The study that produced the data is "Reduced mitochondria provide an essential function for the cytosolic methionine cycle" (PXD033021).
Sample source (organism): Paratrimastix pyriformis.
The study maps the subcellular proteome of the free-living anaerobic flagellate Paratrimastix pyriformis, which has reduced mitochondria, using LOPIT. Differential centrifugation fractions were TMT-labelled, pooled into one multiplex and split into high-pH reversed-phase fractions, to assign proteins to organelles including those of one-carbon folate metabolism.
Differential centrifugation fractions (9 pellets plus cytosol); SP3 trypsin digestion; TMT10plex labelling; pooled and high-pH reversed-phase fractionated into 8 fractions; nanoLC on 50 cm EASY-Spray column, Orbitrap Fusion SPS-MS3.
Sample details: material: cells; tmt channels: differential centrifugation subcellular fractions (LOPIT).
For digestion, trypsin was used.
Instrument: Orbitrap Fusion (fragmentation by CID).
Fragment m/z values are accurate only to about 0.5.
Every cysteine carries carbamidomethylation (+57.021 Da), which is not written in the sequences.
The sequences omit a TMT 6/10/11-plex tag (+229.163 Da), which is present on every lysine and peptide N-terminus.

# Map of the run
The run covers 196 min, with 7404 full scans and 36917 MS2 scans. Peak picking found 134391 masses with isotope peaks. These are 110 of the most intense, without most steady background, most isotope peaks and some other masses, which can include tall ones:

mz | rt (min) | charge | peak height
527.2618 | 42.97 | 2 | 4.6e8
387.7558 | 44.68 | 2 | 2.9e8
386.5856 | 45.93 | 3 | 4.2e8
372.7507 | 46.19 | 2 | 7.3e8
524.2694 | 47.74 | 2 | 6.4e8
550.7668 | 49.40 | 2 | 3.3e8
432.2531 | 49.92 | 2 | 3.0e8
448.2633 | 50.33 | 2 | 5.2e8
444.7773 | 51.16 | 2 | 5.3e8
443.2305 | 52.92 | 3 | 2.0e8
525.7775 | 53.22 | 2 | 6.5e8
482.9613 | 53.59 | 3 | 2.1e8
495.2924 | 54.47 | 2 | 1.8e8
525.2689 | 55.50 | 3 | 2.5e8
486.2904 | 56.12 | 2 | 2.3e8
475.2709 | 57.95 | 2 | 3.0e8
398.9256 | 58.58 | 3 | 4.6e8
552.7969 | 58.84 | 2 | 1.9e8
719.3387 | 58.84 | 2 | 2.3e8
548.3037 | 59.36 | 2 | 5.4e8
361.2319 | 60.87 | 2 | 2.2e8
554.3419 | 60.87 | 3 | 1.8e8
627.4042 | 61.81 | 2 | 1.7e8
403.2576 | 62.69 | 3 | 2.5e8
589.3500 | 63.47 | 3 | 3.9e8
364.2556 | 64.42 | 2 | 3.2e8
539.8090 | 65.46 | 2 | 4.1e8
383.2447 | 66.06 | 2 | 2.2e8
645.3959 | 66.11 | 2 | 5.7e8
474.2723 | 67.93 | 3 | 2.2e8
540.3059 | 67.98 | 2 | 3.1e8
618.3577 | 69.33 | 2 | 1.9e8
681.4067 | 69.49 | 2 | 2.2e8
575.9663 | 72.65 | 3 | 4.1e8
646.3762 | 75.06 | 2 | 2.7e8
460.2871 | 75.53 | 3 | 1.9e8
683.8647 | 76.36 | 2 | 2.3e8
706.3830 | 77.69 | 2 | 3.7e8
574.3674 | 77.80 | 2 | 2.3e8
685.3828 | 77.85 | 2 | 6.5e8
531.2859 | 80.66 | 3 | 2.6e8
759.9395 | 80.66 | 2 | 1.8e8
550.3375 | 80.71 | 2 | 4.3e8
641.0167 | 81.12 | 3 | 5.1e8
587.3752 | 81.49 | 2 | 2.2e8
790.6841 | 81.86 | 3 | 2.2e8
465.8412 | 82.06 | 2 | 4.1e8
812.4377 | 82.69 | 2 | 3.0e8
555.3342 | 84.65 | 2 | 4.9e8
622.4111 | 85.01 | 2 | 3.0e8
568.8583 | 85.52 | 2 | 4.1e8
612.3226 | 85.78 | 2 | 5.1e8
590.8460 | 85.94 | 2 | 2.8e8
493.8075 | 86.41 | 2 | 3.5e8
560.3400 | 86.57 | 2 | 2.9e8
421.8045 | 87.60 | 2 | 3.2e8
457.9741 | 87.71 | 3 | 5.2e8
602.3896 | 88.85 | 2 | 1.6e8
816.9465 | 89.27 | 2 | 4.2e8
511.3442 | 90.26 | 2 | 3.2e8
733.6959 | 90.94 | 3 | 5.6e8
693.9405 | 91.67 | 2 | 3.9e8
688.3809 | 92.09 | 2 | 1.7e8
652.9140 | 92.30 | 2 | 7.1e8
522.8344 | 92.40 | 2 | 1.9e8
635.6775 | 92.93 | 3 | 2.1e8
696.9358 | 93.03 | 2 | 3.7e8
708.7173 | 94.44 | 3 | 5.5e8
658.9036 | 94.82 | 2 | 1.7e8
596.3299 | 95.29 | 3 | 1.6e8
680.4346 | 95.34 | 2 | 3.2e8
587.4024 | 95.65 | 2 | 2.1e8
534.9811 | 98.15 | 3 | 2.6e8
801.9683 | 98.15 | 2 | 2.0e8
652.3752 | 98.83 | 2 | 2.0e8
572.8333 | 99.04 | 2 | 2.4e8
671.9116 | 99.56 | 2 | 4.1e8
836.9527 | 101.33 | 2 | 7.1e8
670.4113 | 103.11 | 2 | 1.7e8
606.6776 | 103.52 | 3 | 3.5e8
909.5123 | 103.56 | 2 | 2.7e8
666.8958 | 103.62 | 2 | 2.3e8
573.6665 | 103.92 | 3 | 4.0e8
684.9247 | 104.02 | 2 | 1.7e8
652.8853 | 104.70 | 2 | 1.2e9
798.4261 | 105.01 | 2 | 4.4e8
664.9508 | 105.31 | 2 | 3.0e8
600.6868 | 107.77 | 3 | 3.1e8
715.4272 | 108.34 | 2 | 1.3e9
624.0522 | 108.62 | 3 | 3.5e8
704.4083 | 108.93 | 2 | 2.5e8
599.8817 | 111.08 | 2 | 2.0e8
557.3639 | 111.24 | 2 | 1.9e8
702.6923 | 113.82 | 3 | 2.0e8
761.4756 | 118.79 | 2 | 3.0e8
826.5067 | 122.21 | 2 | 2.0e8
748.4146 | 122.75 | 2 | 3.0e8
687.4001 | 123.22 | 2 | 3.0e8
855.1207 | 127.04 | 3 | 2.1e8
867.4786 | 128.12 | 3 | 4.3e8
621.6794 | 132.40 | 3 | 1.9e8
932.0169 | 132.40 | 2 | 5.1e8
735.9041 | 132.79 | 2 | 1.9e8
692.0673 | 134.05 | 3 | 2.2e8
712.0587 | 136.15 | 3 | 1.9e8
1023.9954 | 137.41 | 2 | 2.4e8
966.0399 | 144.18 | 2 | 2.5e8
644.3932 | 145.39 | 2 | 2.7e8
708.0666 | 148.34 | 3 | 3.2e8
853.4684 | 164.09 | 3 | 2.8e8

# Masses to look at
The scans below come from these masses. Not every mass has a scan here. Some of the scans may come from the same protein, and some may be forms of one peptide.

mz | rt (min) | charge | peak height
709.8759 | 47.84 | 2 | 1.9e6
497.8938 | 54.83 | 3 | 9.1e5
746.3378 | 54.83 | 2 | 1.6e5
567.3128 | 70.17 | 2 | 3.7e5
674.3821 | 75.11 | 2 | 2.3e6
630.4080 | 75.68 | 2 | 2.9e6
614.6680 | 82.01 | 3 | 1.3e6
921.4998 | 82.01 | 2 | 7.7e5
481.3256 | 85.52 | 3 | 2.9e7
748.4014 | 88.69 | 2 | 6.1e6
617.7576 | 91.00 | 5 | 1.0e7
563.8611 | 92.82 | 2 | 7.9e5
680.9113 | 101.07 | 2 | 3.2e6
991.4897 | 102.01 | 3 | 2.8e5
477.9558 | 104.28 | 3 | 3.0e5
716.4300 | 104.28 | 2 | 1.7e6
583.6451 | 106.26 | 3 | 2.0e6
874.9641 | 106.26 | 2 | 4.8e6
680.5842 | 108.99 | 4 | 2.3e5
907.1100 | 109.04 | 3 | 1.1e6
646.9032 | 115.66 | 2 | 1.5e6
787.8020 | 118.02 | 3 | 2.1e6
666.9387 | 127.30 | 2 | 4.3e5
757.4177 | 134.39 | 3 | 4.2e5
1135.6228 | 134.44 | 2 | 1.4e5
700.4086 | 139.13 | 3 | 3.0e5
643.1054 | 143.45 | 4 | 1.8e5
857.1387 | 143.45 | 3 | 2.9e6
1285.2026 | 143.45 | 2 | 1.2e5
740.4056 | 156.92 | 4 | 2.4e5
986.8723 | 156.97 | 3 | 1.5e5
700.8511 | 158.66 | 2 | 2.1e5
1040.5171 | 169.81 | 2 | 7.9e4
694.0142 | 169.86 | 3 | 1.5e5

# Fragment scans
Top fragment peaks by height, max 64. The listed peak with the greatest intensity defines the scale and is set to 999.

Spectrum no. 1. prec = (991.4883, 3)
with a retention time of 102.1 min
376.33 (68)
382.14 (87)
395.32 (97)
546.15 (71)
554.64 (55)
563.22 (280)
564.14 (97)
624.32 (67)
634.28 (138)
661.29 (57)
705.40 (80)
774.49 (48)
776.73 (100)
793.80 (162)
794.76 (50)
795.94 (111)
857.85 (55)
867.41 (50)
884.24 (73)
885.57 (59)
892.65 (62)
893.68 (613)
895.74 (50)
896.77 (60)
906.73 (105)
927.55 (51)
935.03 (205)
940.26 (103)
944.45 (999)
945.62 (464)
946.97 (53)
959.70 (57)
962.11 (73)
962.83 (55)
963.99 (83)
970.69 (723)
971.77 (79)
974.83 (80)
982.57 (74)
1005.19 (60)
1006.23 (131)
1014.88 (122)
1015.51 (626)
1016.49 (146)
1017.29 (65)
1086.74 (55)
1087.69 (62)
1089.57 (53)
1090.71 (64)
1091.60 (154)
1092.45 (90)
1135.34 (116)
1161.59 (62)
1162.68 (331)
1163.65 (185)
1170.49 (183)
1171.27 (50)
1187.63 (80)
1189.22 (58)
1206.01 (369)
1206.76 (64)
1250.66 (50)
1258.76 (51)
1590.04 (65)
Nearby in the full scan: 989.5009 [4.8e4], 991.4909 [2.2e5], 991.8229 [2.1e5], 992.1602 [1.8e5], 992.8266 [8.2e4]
Assignments: no ion series assigned
Candidate: unknown

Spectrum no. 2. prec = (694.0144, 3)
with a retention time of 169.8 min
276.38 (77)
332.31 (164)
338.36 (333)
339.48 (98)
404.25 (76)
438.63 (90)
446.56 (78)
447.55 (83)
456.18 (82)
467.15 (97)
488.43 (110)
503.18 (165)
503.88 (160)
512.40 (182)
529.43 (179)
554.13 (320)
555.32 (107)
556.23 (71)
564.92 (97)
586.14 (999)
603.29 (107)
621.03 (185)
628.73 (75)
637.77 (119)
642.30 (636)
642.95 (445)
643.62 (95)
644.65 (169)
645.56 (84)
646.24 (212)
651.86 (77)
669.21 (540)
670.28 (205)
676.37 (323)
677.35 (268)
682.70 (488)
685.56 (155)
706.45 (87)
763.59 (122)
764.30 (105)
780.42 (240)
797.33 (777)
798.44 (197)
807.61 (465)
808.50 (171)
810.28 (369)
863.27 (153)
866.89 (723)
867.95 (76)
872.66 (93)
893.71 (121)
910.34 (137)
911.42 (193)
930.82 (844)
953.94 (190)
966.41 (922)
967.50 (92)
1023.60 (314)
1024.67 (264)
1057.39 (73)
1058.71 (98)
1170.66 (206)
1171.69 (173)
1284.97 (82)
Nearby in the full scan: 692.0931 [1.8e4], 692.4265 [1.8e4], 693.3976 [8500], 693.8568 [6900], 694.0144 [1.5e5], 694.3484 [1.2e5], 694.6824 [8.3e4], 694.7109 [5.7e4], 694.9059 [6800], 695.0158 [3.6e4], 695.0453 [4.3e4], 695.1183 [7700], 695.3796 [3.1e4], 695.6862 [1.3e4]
Assignments:
- y2 +YR, 338.36
- y3 +E, 467.15
- y4 +S, 554.13
- y5 +D, 669.21
- y6 +Q, 797.33
- y7 +L, 910.34
- y7²⁺, 456.18
- y8 +F, 1057.39
- y8²⁺, 529.43
- y10²⁺ +SE, 637.77
- b4, 676.37
- b5²⁺ +M, 404.25
- b7 +SE, 1023.60
- b7²⁺, 512.40
- b8 +F, 1170.66
- b8²⁺, 586.14
- b9²⁺ +L, 642.30
- b10²⁺ +Q, 706.45
- b11²⁺ +D, 764.30
- b14²⁺ +SEY, 953.94
- y6-NH3, 780.42
- y7-H2O²⁺, 446.56
- b12²⁺ or b5, 807.61
- y4 isotope, 555.32
- y5 isotope, 670.28
- y6 isotope, 798.44
- b8 isotope, 1171.69
Candidate: VFSLMSEFLQDSEYR
Confidence: 99%

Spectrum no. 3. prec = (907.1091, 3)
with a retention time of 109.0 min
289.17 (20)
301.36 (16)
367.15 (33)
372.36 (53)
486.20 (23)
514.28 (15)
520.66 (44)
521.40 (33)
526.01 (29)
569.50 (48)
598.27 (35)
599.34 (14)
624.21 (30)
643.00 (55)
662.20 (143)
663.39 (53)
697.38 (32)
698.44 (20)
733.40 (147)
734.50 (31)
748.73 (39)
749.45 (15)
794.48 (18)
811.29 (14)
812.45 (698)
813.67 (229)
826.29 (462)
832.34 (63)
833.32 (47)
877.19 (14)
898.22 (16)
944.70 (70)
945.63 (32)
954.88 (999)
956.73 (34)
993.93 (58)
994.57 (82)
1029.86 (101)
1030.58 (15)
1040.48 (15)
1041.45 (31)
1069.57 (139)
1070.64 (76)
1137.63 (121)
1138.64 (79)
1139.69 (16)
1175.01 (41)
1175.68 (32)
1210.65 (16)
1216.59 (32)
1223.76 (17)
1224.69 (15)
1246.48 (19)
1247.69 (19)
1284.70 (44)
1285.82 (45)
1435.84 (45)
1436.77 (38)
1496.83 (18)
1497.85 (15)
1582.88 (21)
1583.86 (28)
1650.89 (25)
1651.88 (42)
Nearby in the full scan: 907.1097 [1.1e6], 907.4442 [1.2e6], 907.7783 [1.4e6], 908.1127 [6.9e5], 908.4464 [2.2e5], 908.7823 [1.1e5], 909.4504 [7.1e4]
Assignments:
- y3 +GGR, 289.17
- y6 +PFE, 662.20
- y7 +A, 733.40
- y7²⁺, 367.15
- y8 +V, 832.34
- y11 +PHA, 1137.63
- y11²⁺, 569.50
- y12 +F, 1284.70
- y12²⁺, 643.00
- y14 +PD, 1496.83
- y16 +PG, 1650.89
- y16²⁺, 826.29
- y18²⁺ +PC, 954.88
- b2 +AA, 372.36
- b5 +PEV, 697.38
- b6 +D, 812.45
- b8 +PC, 1069.57
- b12, 1435.84
- b13 +F, 1582.88
- b16²⁺ +PHA, 944.70
- b17²⁺ +V, 993.93
- b18²⁺ +A, 1029.86
- y6 isotope, 663.39
- y7 isotope, 734.50
- b8 isotope, 1070.64
- b12 isotope, 1436.77
- y14 isotope, 1497.85
Candidate: AAPEVDPCPGPDFPHAVAPFEGGR
Confidence: 99%

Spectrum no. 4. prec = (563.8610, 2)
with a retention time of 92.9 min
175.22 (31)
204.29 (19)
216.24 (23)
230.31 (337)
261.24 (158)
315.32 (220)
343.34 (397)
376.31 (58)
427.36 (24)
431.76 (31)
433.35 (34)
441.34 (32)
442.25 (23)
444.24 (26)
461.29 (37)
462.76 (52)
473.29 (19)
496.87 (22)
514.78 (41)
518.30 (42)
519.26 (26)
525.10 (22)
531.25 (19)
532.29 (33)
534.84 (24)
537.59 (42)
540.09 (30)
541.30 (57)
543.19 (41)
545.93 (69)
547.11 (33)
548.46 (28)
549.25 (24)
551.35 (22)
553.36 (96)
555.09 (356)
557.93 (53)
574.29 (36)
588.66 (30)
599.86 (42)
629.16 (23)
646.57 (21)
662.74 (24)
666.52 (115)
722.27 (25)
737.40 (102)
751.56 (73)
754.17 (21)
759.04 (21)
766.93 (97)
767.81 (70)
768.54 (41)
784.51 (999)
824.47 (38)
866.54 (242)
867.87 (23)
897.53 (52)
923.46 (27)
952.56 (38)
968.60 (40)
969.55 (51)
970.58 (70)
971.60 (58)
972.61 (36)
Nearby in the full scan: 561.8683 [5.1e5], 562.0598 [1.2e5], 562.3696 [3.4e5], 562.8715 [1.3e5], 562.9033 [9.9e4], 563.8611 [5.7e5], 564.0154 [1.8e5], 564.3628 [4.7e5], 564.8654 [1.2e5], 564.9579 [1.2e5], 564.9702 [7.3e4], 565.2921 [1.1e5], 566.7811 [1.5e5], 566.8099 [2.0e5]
Assignments:
- y1 +R, 175.22
- y4 +ASQ, 461.29
- y5 +I, 574.29
- y7 +PL, 784.51
- b1 +L, 343.34
- b3 +PL, 553.36
- b4 +I, 666.52
- b5 +A, 737.40
- b7 +SQ, 952.56
- y4-NH3, 444.24
- a1, 315.32
- parent-H2O²⁺, 555.09
Candidate: LPLIASQR
Confidence: 98%

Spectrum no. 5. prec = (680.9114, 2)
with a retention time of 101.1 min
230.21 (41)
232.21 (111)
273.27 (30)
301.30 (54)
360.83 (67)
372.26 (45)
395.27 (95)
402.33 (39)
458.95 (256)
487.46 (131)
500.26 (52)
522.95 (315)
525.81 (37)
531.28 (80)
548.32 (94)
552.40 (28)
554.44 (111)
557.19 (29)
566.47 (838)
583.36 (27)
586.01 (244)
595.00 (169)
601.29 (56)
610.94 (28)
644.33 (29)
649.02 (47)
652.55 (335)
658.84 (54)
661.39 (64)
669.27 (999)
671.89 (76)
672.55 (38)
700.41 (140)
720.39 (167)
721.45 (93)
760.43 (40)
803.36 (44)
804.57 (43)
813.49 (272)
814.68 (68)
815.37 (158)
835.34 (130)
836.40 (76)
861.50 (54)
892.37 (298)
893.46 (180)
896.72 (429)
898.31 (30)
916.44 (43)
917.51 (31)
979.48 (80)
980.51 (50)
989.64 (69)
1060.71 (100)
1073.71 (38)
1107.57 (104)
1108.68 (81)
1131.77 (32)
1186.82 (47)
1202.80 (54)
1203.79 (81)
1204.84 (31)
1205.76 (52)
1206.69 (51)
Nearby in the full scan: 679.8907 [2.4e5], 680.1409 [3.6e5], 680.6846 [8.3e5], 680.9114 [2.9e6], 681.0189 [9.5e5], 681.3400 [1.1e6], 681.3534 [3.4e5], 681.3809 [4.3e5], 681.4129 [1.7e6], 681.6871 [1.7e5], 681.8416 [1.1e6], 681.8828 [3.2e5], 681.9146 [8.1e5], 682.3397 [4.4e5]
Assignments:
- y4, 548.32
- y5 +L, 661.39
- y6 +V, 760.43
- y7 +T, 861.50
- y8 +Q, 989.64
- y9 +A, 1060.71
- b1 +A, 301.30
- b2 +A, 372.26
- b3 +Q, 500.26
- b4 +T, 601.29
- b5 +V, 700.41
- b6 +L, 813.49
- b8 +PY, 1073.71
- b9 +L, 1186.82
- y5-NH3, 644.33
- b4-H2O, 583.36
- b7-H2O, 892.37
- a1, 273.27
- y4-NH3 or y9²⁺, 531.28
- parent-H2O²⁺, 671.89
- b6 isotope, 814.68
- b7-H2O isotope, 893.46
Candidate: AAQTVLPYLR
Confidence: 99%

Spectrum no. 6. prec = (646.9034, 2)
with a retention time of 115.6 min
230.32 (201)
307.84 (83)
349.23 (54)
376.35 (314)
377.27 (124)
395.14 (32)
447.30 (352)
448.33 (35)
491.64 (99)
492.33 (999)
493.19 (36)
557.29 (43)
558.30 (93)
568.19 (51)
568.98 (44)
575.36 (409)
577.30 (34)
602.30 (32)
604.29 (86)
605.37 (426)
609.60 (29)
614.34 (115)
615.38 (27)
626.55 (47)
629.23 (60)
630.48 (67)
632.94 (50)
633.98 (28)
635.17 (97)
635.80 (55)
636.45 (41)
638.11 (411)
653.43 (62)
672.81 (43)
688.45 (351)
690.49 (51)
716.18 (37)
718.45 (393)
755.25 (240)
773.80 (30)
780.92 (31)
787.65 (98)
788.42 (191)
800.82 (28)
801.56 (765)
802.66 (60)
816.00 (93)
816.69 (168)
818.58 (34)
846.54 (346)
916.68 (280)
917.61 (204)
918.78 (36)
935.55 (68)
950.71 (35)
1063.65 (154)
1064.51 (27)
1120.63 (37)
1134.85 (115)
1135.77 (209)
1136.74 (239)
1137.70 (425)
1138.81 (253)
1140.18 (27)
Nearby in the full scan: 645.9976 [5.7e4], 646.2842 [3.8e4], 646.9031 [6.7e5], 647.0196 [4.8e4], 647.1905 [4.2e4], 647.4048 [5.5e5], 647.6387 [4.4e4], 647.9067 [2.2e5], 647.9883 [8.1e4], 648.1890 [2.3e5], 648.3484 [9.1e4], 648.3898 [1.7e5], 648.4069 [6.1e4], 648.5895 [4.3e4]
Assignments:
- y1 +K, 376.35
- y2 +A, 447.30
- y3 +Q, 575.36
- y4 +L, 688.45
- y5 +L, 801.56
- y6 +D, 916.68
- b1 +F, 377.27
- b2 +D, 492.33
- b3 +L, 605.37
- b4 +L, 718.45
- b5 +Q, 846.54
- y3-H2O, 557.29
- y3-NH3, 558.30
- a1, 349.23
- a3, 577.30
- a4, 690.49
- a5, 818.58
- parent-H2O²⁺, 638.11
- y2 isotope, 448.33
- b2 isotope, 493.19
- y5 isotope, 802.66
Candidate: FDLLQAK
Confidence: 99%

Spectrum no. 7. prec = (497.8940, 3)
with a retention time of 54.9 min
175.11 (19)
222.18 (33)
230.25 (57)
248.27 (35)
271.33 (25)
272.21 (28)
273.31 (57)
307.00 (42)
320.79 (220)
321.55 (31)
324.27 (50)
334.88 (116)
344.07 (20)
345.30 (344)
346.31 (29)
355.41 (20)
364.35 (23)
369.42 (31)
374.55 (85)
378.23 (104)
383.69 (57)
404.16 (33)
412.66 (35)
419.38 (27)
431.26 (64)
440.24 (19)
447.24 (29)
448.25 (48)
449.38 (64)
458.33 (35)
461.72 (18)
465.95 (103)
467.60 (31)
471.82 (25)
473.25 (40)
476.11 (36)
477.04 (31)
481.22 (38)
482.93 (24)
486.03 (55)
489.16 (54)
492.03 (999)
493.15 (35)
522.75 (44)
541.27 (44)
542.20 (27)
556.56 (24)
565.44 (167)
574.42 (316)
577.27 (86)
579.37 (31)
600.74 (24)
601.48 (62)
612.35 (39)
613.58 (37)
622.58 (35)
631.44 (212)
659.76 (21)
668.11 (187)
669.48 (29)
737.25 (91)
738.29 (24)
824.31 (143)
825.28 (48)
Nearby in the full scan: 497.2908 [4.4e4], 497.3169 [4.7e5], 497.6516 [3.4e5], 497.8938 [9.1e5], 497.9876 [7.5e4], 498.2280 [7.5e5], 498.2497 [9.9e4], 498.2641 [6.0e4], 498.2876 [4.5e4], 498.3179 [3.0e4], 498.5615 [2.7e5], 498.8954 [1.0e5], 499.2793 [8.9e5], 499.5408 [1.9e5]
Assignments:
- y1 +R, 175.11
- y3 +IC, 448.25
- y4 +E, 577.27
- y5 +C, 737.25
- y6 +S, 824.31
- y6²⁺, 412.66
- y7²⁺ +H, 481.22
- y8²⁺ +W, 574.42
- b1 +D, 345.30
- b3²⁺ +WH, 334.88
- b4²⁺ +S, 378.23
- b6²⁺ +CE, 522.75
- y8-H2O²⁺, 565.44
- parent-H2O³⁺, 492.03
- y5 isotope, 738.29
- y6 isotope, 825.28
Candidate: DWHSCEICR
Confidence: 99%

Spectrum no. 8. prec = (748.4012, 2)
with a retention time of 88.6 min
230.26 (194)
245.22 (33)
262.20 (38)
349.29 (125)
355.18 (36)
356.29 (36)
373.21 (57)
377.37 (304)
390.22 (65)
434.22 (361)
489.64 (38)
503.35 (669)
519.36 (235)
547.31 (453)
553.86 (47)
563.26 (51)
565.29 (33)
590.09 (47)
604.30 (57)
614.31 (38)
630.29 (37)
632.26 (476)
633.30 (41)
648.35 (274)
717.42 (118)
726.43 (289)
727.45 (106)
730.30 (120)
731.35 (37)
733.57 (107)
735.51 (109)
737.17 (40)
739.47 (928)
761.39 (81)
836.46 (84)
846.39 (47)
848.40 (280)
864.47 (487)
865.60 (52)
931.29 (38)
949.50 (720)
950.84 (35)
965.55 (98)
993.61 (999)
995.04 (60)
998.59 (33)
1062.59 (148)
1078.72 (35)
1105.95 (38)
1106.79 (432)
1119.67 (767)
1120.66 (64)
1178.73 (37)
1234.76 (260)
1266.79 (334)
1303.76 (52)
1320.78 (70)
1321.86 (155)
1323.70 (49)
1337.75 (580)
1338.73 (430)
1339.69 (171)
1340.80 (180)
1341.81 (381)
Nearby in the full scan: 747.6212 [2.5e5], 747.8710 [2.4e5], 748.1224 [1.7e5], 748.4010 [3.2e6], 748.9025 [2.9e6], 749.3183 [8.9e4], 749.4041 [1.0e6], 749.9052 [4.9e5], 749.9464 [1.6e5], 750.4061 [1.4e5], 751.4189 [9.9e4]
Assignments:
- y2 +SR, 262.20
- y3 +Q, 390.22
- y4 +I, 503.35
- y5 +E, 632.26
- y6 +E, 761.39
- y7 +S, 848.40
- y8 +T, 949.50
- y9 +I, 1062.59
- y10 +G, 1119.67
- b1 +F, 377.37
- b2 +G, 434.22
- b3 +I, 547.31
- b4 +T, 648.35
- b5 +S, 735.51
- b6 +E, 864.47
- b7 +E, 993.61
- b8 +I, 1106.79
- b9 +Q, 1234.76
- b10 +S, 1321.86
- y2-NH3, 245.22
- y3-NH3, 373.21
- y5-H2O, 614.31
- b4-H2O, 630.29
- b5-H2O, 717.42
- b6-H2O, 846.39
- b10-H2O, 1303.76
- a1, 349.29
- a3, 519.36
- a6, 836.46
- a7, 965.55
- a8, 1078.72
- parent-H2O²⁺, 739.47
- y5 isotope, 633.30
- b6 isotope, 865.60
- y10 isotope, 1120.66
Candidate: FGITSEEIQSR
Confidence: 99%

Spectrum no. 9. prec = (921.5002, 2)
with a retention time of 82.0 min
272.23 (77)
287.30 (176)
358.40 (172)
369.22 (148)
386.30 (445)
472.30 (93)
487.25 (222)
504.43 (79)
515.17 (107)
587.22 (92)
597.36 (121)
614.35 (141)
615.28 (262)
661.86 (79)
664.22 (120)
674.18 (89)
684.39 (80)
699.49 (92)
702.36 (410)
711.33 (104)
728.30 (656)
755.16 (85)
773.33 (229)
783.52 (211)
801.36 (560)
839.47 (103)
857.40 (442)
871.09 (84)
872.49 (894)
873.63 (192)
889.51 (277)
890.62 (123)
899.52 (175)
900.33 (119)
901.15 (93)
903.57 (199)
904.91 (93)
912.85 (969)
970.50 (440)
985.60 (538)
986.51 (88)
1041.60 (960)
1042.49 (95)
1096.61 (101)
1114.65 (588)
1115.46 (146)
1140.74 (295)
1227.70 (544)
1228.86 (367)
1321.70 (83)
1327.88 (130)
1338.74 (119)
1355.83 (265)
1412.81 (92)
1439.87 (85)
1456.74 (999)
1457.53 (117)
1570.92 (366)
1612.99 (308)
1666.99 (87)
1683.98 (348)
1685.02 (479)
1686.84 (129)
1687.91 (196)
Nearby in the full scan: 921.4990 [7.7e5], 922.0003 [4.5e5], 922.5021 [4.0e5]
Assignments:
- y2 +PR, 272.23
- y4 +EN, 515.17
- y5 +V, 614.35
- y6 +N, 728.30
- y7 +E, 857.40
- y8 +I, 970.50
- y9 +A, 1041.60
- y10 +V, 1140.74
- y11 +S, 1227.70
- y12 +Q, 1355.83
- y13 +T, 1456.74
- b1 +G, 287.30
- b3 +VT, 487.25
- b4 +Q, 615.28
- b5 +S, 702.36
- b6 +V, 801.36
- b7 +A, 872.49
- b8 +I, 985.60
- b9 +E, 1114.65
- b11 +NV, 1327.88
- b13 +EN, 1570.92
- y6-NH3, 711.33
- y7-H2O, 839.47
- y12-NH3, 1338.74
- b5-H2O, 684.39
- b6-H2O, 783.52
- b9-H2O, 1096.61
- a2, 358.40
- y3-NH3 or b2-NH3, 369.22
- y3 or b2, 386.30
- b4-H2O or y5-NH3, 597.36
- b12-NH3 or y13-NH3, 1439.87
- parent-H2O²⁺, 912.85
- b7 isotope, 873.63
- b8 isotope, 986.51
- y9 isotope, 1042.49
- b9 isotope, 1115.46
- y11 isotope, 1228.86
Candidate: GVTQSVAIENVENPR
Confidence: 99%

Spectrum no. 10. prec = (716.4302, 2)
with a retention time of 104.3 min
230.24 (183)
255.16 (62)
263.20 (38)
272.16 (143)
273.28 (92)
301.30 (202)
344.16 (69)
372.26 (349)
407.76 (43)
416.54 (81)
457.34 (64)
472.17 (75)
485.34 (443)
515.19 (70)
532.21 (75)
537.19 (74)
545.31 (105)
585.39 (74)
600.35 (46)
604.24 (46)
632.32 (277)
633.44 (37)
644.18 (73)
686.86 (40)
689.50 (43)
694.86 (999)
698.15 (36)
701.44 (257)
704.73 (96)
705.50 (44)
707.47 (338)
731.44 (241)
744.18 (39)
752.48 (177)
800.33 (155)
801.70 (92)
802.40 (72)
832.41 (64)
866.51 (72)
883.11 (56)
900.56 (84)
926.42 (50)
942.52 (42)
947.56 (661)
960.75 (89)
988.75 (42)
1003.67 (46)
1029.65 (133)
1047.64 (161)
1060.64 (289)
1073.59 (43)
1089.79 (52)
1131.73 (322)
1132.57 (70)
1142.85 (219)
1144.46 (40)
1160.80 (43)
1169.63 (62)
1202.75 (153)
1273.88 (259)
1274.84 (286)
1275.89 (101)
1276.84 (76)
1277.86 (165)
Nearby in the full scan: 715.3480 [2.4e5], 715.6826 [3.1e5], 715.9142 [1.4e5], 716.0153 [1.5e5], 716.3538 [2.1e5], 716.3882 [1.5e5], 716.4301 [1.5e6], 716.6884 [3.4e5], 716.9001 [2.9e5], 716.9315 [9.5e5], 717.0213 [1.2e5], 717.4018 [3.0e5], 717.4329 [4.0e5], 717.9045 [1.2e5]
Assignments:
- y2 +PR, 272.16
- y4 +SI, 472.17
- y5 +Q, 600.35
- y6 +T, 701.44
- y7 +V, 800.33
- y8 +F, 947.56
- y9 +I, 1060.64
- y10 +A, 1131.73
- b1 +A, 301.30
- b2 +A, 372.26
- b3 +I, 485.34
- b4 +F, 632.32
- b5 +V, 731.44
- b6 +T, 832.41
- b8 +QS, 1047.64
- b9 +I, 1160.80
- y2-NH3, 255.16
- b7-H2O, 942.52
- b8-H2O, 1029.65
- a3, 457.34
- parent-H2O²⁺, 707.47
- b4 isotope, 633.44
- y10 isotope, 1132.57
Candidate: AAIFVTQSIPR
Confidence: 99%

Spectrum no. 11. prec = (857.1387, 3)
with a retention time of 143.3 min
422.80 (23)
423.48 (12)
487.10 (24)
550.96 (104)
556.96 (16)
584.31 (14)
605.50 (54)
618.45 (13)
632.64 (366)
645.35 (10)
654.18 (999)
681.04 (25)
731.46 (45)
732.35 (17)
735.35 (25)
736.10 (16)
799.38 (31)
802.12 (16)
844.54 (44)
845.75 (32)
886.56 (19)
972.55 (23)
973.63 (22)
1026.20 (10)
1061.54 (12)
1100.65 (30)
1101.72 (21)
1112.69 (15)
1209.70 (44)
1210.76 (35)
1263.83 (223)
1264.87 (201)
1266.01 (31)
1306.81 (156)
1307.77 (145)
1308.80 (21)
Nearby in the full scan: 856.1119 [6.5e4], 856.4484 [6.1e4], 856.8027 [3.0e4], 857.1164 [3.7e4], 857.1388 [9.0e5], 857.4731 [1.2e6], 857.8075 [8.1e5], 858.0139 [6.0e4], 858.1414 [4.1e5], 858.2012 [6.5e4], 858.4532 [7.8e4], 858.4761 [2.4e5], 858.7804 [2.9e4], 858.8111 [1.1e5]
Assignments:
- y12, 1209.70
- y12²⁺, 605.50
- y13 +P, 1306.81
- y13²⁺, 654.18
- y14²⁺ +Y, 735.35
- b4, 731.46
- b5 +L, 844.54
- b5²⁺, 422.80
- b6 +Q, 972.55
- b7 +Q, 1100.65
- b7²⁺, 550.96
- b8 +Y, 1263.83
- b8²⁺, 632.64
- b4 isotope, 732.35
- b7 isotope, 1101.72
- y12 isotope, 1210.76
- b8 isotope, 1264.87
- y13 isotope, 1307.77
Candidate: ILQFLQQYPPPESPAAQGSLR
Confidence: 99%

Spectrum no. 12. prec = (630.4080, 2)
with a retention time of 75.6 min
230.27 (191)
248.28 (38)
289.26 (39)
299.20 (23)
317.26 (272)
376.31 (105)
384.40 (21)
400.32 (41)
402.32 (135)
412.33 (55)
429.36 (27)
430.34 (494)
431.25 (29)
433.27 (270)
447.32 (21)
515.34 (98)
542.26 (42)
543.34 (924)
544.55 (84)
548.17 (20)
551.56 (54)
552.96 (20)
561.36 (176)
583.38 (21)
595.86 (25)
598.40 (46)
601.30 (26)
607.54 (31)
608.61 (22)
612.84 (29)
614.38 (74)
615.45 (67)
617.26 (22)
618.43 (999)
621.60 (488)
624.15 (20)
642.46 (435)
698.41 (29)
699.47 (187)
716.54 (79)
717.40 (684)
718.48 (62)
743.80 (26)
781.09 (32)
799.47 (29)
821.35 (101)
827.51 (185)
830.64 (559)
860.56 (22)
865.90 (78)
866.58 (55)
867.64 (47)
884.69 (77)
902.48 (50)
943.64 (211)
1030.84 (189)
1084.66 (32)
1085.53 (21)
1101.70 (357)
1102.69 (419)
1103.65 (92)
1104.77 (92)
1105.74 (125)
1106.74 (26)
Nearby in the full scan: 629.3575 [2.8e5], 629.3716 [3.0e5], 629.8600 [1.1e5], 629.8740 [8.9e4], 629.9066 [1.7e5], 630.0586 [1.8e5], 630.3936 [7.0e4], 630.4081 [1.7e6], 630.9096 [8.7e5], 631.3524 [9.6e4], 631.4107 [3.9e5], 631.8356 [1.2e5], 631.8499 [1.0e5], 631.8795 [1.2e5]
Assignments:
- y1 +K, 376.31
- y2 +G, 433.27
- y3 +Q, 561.36
- y4 +G, 618.43
- y5 +V, 717.40
- y6 +I, 830.64
- y7 +I, 943.64
- b1 +S, 317.26
- b2 +I, 430.34
- b4 +IV, 642.46
- b5 +G, 699.47
- b6 +Q, 827.51
- b7 +G, 884.69
- y4-NH3, 601.30
- b2-H2O, 412.33
- b7-H2O, 866.58
- a1, 289.26
- a2, 402.32
- a3, 515.34
- b3 or y3-H2O, 543.34
- parent-H2O²⁺, 621.60
- b2 isotope, 431.25
- y5 isotope, 718.48
Candidate: SIIVGQGK
Confidence: 99%

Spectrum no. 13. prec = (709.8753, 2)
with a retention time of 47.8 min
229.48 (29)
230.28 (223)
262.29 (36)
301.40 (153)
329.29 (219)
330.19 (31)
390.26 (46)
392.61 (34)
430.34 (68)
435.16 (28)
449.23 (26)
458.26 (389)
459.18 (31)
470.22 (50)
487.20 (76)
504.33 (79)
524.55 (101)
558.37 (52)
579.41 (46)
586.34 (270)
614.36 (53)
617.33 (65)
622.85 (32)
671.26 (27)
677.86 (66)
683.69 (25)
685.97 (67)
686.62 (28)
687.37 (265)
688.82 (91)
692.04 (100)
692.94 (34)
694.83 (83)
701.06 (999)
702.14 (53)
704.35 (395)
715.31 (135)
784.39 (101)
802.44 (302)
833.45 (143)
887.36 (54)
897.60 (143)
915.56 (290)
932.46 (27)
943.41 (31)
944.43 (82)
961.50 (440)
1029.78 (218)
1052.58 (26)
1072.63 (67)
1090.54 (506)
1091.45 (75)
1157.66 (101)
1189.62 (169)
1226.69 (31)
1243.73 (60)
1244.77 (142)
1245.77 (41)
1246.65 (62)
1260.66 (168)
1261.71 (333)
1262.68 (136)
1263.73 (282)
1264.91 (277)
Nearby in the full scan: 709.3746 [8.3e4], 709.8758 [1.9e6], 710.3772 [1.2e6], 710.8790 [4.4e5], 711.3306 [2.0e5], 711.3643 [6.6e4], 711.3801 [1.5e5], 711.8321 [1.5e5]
Assignments:
- y2 +SR, 262.29
- y3 +Q, 390.26
- y4 +N, 504.33
- y5 +I, 617.33
- y6 +S, 704.35
- y7 +E, 833.45
- y8 +Q, 961.50
- y9 +E, 1090.54
- b1 +V, 329.29
- b2 +E, 458.26
- b3 +Q, 586.34
- b4 +E, 715.31
- b5 +S, 802.44
- b6 +I, 915.56
- b8 +NQ, 1157.66
- b9 +S, 1244.77
- y4-NH3, 487.20
- y8-H2O, 943.41
- y8-NH3, 944.43
- y9-H2O, 1072.63
- b5-H2O, 784.39
- b6-H2O, 897.60
- b9-H2O, 1226.69
- a1, 301.40
- a2, 430.34
- a3, 558.37
- a4 or y6-NH3, 687.37
- parent-H2O²⁺, 701.06
- b2 isotope, 459.18
- y9 isotope, 1091.45
- b9 isotope, 1245.77
Candidate: VEQESINQSR
Confidence: 99%

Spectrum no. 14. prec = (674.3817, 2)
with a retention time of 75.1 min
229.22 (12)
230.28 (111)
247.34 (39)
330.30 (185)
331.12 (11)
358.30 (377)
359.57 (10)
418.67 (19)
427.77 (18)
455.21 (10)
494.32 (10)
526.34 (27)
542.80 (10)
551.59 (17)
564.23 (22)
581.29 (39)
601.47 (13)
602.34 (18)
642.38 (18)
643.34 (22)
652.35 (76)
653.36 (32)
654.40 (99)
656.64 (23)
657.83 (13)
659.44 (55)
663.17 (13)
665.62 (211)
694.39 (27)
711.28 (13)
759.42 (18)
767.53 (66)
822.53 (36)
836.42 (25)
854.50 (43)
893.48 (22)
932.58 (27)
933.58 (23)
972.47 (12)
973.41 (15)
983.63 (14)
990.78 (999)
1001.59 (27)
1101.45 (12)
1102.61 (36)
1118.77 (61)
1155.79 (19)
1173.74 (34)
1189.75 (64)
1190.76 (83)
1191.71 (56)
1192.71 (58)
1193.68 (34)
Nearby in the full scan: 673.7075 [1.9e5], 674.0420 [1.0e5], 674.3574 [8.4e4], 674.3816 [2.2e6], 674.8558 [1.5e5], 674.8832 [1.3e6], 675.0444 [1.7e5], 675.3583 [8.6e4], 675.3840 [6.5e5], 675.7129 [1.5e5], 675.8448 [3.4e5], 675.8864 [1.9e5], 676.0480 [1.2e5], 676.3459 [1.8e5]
Assignments:
- y4, 494.32
- y5 +S, 581.29
- y6 +I, 694.39
- y7 +Q, 822.53
- y8 +A, 893.48
- y9 +P, 990.78
- b1 +Q, 358.30
- b3 +PA, 526.34
- b4 +Q, 654.40
- b5 +I, 767.53
- b6 +S, 854.50
- b7 +F, 1001.59
- b8 +T, 1102.61
- b9 +A, 1173.74
- y5-NH3, 564.23
- b6-H2O, 836.42
- a1, 330.30
- parent-H2O²⁺, 665.62
Candidate: QPAQISFTAR
Confidence: 99%

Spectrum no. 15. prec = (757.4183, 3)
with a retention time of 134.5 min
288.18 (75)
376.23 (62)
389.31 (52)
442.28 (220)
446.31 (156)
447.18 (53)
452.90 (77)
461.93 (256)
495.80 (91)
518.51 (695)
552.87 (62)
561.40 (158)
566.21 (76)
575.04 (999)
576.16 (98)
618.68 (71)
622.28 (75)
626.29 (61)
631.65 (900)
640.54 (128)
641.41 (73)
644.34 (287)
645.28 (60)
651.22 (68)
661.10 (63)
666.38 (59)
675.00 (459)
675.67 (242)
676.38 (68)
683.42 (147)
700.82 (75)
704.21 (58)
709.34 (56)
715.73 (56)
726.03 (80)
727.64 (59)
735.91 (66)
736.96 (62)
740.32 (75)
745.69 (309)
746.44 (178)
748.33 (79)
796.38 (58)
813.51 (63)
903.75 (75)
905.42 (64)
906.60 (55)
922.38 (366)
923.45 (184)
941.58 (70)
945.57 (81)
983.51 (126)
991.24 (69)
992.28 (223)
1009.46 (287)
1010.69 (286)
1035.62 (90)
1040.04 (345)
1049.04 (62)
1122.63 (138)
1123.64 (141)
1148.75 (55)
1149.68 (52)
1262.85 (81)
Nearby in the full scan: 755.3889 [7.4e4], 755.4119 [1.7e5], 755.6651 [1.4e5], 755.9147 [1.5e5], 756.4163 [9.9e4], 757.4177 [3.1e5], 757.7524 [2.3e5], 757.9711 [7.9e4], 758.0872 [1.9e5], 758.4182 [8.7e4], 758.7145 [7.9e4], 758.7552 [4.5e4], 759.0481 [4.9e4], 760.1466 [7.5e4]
Assignments:
- y2 +IR, 288.18
- y3 +T, 389.31
- y4 +G, 446.31
- y5 +D, 561.40
- y8 +CSN, 922.38
- y9 +S, 1009.46
- y10 +L, 1122.63
- b2 +VI, 442.28
- b4 +PT, 640.54
- b8, 1035.62
- b8²⁺, 518.51
- b9 +L, 1148.75
- b9²⁺, 575.04
- b10²⁺ +L, 631.65
- b16²⁺, 941.58
- b17²⁺ +T, 992.28
- y8²⁺ or b7²⁺, 461.93
- y12²⁺ or b11²⁺, 675.00
- b17-H2O²⁺ or b17-NH3²⁺, 983.51
- y4 isotope, 447.18
- y8 isotope, 923.45
Candidate: VIPTPQGLLLSCSNDGTIR
Confidence: 99%

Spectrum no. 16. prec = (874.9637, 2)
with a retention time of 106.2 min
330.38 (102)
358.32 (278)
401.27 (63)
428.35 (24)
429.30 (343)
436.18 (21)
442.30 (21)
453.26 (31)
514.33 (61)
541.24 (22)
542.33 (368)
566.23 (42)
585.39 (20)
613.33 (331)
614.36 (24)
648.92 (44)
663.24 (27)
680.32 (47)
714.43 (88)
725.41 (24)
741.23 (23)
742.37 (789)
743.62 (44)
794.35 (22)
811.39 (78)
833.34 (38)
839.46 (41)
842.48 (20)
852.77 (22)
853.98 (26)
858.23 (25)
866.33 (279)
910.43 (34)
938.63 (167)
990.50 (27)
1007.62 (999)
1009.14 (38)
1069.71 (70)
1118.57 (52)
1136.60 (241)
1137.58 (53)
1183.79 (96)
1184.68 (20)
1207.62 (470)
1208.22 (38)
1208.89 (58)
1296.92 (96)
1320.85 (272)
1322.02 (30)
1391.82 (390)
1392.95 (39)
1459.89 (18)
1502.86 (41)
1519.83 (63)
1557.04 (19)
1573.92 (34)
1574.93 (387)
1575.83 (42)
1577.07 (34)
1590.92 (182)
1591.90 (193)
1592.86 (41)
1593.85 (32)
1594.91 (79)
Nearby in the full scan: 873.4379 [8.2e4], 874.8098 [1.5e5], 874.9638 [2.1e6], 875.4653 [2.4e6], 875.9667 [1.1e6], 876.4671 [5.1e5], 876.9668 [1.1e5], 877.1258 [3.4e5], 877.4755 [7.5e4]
Assignments:
- y3 +YDR, 453.26
- y4 +I, 566.23
- y5 +N, 680.32
- y6 +M, 811.39
- y7 +V, 910.43
- y8 +P, 1007.62
- y9 +E, 1136.60
- y10 +A, 1207.62
- y11 +L, 1320.85
- y12 +A, 1391.82
- b1 +Q, 358.32
- b2 +A, 429.30
- b3 +L, 542.33
- b4 +A, 613.33
- b5 +E, 742.37
- b6 +P, 839.46
- b7 +V, 938.63
- b8 +M, 1069.71
- b9 +N, 1183.79
- b10 +I, 1296.92
- b11 +Y, 1459.89
- b12 +D, 1574.93
- y3-NH3, 436.18
- y6-NH3, 794.35
- y8-NH3, 990.50
- y9-H2O, 1118.57
- b5-NH3, 725.41
- a1, 330.38
- a2, 401.27
- a4, 585.39
- a5, 714.43
- parent-H2O²⁺, 866.33
- b4 isotope, 614.36
- y9 isotope, 1137.58
- b9 isotope, 1184.68
- y11 isotope, 1322.02
- y12 isotope, 1392.95
- b12 isotope, 1575.83
Candidate: QALAEPVMNIYDR
Confidence: 99%

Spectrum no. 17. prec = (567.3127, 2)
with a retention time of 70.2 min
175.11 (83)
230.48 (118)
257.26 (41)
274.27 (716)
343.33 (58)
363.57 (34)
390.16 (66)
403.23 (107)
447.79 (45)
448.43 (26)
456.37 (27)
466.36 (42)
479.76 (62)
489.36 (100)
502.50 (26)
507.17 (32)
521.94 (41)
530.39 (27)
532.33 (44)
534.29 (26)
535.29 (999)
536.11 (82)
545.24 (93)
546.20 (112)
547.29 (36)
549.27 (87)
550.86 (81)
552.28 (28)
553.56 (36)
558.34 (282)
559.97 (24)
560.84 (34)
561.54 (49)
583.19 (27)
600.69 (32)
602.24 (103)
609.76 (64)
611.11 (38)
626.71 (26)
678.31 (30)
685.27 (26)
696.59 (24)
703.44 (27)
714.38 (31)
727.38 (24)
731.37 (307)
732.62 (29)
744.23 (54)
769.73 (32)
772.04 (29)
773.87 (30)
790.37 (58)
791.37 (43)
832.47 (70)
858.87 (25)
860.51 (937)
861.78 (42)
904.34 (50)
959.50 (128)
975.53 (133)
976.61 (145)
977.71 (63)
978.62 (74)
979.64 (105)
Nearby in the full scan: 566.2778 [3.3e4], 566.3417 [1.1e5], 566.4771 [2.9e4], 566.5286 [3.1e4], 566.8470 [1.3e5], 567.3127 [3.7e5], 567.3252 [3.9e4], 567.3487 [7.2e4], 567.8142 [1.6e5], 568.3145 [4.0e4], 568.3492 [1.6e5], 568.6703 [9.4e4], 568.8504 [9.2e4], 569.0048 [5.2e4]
Assignments:
- y1 +R, 175.11
- y2 +V, 274.27
- y3 +E, 403.23
- y4 +E, 532.33
- b1 +C, 390.16
- b2 +V, 489.36
- b3 +L, 602.24
- b4 +E, 731.37
- b5 +E, 860.51
- b6 +V, 959.50
- y6-NH3, 727.38
- a4, 703.44
- a5, 832.47
- parent-H2O²⁺, 558.34
Candidate: CVLEEVR
Confidence: 99%

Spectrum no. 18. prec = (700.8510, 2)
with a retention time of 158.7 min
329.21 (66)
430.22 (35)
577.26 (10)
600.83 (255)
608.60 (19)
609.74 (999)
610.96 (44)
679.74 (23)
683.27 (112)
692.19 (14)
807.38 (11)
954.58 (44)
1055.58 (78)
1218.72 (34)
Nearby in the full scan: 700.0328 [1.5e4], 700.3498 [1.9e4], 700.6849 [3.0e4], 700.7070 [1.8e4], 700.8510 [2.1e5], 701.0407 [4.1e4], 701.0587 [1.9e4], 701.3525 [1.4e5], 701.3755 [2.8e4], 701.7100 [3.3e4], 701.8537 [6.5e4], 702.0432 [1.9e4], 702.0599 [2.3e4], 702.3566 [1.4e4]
Assignments: no ion series assigned
Candidate: no confident match

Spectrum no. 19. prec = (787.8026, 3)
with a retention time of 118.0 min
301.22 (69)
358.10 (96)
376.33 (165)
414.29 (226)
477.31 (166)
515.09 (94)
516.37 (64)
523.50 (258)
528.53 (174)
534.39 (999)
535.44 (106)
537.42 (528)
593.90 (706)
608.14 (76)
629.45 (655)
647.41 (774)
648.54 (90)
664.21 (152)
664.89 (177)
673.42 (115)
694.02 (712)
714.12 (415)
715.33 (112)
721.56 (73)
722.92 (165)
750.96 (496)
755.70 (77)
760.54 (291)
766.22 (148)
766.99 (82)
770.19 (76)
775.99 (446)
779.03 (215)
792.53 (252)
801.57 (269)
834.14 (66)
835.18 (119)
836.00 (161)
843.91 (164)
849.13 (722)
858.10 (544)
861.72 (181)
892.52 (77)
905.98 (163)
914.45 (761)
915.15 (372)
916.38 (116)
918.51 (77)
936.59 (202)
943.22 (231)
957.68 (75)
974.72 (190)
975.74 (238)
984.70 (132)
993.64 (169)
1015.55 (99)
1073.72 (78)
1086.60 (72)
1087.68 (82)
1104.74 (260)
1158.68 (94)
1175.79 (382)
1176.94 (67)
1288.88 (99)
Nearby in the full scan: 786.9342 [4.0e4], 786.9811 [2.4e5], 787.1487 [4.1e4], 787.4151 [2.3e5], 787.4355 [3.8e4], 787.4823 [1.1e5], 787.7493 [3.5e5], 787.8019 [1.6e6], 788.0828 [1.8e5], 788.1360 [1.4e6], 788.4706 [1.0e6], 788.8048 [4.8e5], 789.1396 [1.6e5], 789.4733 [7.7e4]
Assignments: no ion series assigned
Candidate: no confident match

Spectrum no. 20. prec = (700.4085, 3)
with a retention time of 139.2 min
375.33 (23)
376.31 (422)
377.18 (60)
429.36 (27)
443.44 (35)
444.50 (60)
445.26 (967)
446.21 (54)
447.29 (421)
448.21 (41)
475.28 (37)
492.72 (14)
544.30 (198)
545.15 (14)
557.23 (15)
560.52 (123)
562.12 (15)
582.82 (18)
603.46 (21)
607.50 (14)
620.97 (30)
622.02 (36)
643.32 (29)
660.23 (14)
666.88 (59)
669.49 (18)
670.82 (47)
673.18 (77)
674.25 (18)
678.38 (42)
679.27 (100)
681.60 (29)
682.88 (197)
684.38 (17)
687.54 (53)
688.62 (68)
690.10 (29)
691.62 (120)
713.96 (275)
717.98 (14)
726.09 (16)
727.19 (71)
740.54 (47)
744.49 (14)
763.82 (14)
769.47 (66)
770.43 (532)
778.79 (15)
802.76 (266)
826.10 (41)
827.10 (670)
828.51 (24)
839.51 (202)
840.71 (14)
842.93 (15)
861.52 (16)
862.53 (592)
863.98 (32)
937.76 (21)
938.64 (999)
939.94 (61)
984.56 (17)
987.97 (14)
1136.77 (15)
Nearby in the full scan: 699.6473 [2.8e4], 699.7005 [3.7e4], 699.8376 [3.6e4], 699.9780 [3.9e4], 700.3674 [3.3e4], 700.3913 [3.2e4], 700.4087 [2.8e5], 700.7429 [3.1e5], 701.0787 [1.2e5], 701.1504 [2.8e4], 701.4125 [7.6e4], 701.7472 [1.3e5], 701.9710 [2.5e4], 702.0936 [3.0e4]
Assignments:
- y1 +K, 376.31
- y2 +A, 447.29
- y3 +L, 560.52
- b5, 828.51
- b9²⁺, 622.02
- b10²⁺ +L, 678.38
- b11²⁺ +A, 713.96
- b12²⁺ +L, 770.43
- b13²⁺ +L, 827.10
- b14²⁺ +A, 862.53
- y6-H2O, 839.51
- a2, 445.26
- y1 isotope, 377.18
- y2 isotope, 448.21
- y6-H2O isotope, 840.71
Candidate: QDNQLGVEELALLAK
Confidence: 99%

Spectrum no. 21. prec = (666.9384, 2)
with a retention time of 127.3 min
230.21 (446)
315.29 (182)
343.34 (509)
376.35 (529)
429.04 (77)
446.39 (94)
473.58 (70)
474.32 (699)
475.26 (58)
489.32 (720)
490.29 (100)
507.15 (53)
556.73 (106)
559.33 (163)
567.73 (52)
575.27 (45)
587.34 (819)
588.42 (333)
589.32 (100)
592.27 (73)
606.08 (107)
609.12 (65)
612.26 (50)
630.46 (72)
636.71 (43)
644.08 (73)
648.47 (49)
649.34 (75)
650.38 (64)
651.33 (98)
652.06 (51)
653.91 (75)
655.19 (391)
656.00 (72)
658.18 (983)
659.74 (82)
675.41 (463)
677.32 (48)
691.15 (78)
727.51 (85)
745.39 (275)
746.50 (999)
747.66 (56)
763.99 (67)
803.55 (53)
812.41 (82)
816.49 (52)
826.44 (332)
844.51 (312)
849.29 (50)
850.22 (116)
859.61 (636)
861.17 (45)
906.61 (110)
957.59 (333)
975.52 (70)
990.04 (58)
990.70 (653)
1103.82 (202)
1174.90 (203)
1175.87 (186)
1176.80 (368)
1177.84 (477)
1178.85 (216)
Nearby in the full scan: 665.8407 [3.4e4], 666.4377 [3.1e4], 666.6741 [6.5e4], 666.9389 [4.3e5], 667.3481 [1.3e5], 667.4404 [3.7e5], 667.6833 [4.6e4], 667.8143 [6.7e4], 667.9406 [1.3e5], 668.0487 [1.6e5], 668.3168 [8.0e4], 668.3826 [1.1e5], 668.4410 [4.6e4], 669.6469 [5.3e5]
Assignments:
- y1 +K, 376.35
- y2 +L, 489.32
- y3 +V, 588.42
- y4 +S, 675.41
- y5 +A, 746.50
- y6 +L, 859.61
- y7 +M, 990.70
- b1 +L, 343.34
- b2 +M, 474.32
- b3 +L, 587.34
- b5 +AS, 745.39
- b6 +V, 844.51
- b7 +L, 957.59
- b5-H2O, 727.51
- a1, 315.29
- a2, 446.39
- a3, 559.33
- a4, 630.46
- a6, 816.49
- parent-H2O²⁺, 658.18
- b2 isotope, 475.26
- y2 isotope, 490.29
- y3 isotope, 589.32
- y5 isotope, 747.66
Candidate: LMLASVLK
Confidence: 99%

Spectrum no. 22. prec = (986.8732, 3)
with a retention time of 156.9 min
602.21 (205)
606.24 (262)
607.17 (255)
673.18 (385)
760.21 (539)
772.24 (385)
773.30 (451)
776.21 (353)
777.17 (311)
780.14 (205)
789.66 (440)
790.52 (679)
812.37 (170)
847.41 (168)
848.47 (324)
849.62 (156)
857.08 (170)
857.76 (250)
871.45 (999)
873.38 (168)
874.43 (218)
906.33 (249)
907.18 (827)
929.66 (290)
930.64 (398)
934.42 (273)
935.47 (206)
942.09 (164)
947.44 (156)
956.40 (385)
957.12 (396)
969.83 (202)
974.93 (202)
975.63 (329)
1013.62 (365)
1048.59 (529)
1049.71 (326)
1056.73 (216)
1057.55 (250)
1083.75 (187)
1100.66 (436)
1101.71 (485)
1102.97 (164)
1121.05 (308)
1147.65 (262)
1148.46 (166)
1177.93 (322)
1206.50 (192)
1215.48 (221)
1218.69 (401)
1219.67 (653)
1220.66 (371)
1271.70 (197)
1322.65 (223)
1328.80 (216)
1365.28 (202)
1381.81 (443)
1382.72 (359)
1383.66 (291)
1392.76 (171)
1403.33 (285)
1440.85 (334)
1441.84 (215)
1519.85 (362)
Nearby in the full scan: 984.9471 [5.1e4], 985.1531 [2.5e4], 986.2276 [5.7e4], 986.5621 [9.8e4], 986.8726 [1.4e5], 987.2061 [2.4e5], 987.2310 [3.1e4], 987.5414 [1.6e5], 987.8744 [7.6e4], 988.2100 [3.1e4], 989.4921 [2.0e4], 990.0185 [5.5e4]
Assignments:
- y6, 606.24
- y8 +GI, 776.21
- y9 +A, 847.41
- y10 +S, 934.42
- y11 +N, 1048.59
- y12 +V, 1147.65
- y13 +A, 1218.69
- y14 +Y, 1381.81
- y15²⁺ +H, 760.21
- y18²⁺ +GGL, 873.38
- b4, 602.21
- b9, 1100.66
- b13, 1440.85
- b14²⁺ +H, 789.66
- b16²⁺ +YA, 906.33
- b17²⁺ +V, 956.40
- b19²⁺ +NS, 1056.73
- b21²⁺ +AG, 1121.05
- b27²⁺, 1392.76
- b7 or b15²⁺, 871.45
- y10 isotope, 935.47
- y11 isotope, 1049.71
- y12 isotope, 1148.46
- y14 isotope, 1382.72
- b13 isotope, 1441.84
Candidate: STIAAVVNDLGGLHYAVNSAGIGGFLGR
Confidence: 99%

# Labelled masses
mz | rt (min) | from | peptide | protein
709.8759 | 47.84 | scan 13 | VEQESINQSR | AP-2 complex subunit alpha-1 (A0ABQ8USV9)
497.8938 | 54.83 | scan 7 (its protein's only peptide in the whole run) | DWHSCEICR | Uncharacterized protein (A0ABQ8UN86) (rests on one peptide)
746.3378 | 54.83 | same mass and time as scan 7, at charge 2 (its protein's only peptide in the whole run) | DWHSCEICR | Uncharacterized protein (A0ABQ8UN86) (rests on one peptide)
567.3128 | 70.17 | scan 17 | CVLEEVR | Oxidoreductase (A0ABQ8U529)
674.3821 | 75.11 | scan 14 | QPAQISFTAR | AP-2 complex subunit alpha-1 (A0ABQ8USV9)
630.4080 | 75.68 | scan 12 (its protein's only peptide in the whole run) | SIIVGQGK | Golgin subfamily A member 7/ERF4 domain-containing protein (A0ABQ8UKR8) (rests on one peptide)
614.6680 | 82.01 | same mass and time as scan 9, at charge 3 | GVTQSVAIENVENPR | Oxidoreductase (A0ABQ8U529)
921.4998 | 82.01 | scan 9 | GVTQSVAIENVENPR | Oxidoreductase (A0ABQ8U529)
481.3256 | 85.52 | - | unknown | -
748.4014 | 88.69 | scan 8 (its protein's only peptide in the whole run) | FGITSEEIQSR | Syntaxin 10 L homeolog (A0ABQ8UV35) (rests on one peptide)
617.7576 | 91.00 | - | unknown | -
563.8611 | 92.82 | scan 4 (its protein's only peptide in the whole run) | LPLIASQR | IST1 (A0ABQ8UMU4) (rests on one peptide)
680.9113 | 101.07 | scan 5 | AAQTVLPYLR | AP-2 complex subunit alpha-1 (A0ABQ8USV9)
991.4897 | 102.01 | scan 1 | unknown | -
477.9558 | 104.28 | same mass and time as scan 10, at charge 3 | AAIFVTQSIPR | Palmitoyltransferase (A0ABQ8UM32)
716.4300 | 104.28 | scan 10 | AAIFVTQSIPR | Palmitoyltransferase (A0ABQ8UM32)
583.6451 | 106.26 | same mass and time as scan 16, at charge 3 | QALAEPVMNIYDR | Palmitoyltransferase (A0ABQ8UM32)
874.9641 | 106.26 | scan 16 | QALAEPVMNIYDR | Palmitoyltransferase (A0ABQ8UM32)
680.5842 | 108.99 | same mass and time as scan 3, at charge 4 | AAPEVDPCPGPDFPHAVAPFEGGR | Phospholipase A-2-activating protein (A0ABQ8UKC3)
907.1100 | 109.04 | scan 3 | AAPEVDPCPGPDFPHAVAPFEGGR | Phospholipase A-2-activating protein (A0ABQ8UKC3)
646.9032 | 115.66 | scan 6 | FDLLQAK | Phospholipase A-2-activating protein (A0ABQ8UKC3)
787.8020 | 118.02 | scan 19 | unknown | -
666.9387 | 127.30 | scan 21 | LMLASVLK | Phospholipase A-2-activating protein (A0ABQ8UKC3)
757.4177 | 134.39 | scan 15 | VIPTPQGLLLSCSNDGTIR | Phospholipase A-2-activating protein (A0ABQ8UKC3)
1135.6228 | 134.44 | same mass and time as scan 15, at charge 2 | VIPTPQGLLLSCSNDGTIR | Phospholipase A-2-activating protein (A0ABQ8UKC3)
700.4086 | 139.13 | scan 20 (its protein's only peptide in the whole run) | QDNQLGVEELALLAK | Transcription initiation factor TFIID subunit 13 (A0ABQ8UGC0) (rests on one peptide)
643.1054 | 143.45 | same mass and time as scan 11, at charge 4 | ILQFLQQYPPPESPAAQGSLR | AP-2 complex subunit alpha-1 (A0ABQ8USV9)
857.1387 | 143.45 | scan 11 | ILQFLQQYPPPESPAAQGSLR | AP-2 complex subunit alpha-1 (A0ABQ8USV9)
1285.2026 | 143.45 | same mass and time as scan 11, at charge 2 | ILQFLQQYPPPESPAAQGSLR | AP-2 complex subunit alpha-1 (A0ABQ8USV9)
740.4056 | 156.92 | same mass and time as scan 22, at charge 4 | STIAAVVNDLGGLHYAVNSAGIGGFLGR | Oxidoreductase (A0ABQ8U529)
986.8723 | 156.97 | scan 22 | STIAAVVNDLGGLHYAVNSAGIGGFLGR | Oxidoreductase (A0ABQ8U529)
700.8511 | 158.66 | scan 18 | unknown | -
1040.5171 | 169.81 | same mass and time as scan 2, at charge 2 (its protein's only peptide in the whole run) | VFSLMSEFLQDSEYR | Mitochondrial-processing peptidase subunit beta (A0ABQ8UW87) (rests on one peptide)
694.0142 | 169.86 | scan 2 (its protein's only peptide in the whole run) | VFSLMSEFLQDSEYR | Mitochondrial-processing peptidase subunit beta (A0ABQ8UW87) (rests on one peptide)

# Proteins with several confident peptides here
- Scans 3, 6, 15 and 21: 4 peptides of Phospholipase A-2-activating protein (PAPYR_5636, A0ABQ8UKC3). These scans cover residues 203-221, 549-579 and 743-750 of its 824 residues.
- Scans 5, 11, 13 and 14: 4 peptides of AP-2 complex subunit alpha-1 (PAPYR_3269, A0ABQ8USV9). These scans cover residues 256-276, 350-359, 467-476 and 986-995 of its 2134 residues.
- Scans 9, 17 and 22: 3 peptides of Oxidoreductase (PAPYR_10855, A0ABQ8U529). These scans cover residues 103-130, 156-162 and 200-214 of its 308 residues.
- Scans 10 and 16: 2 peptides of Palmitoyltransferase (PAPYR_3631, A0ABQ8UM32). These scans cover residues 36-46 and 331-343 of its 872 residues.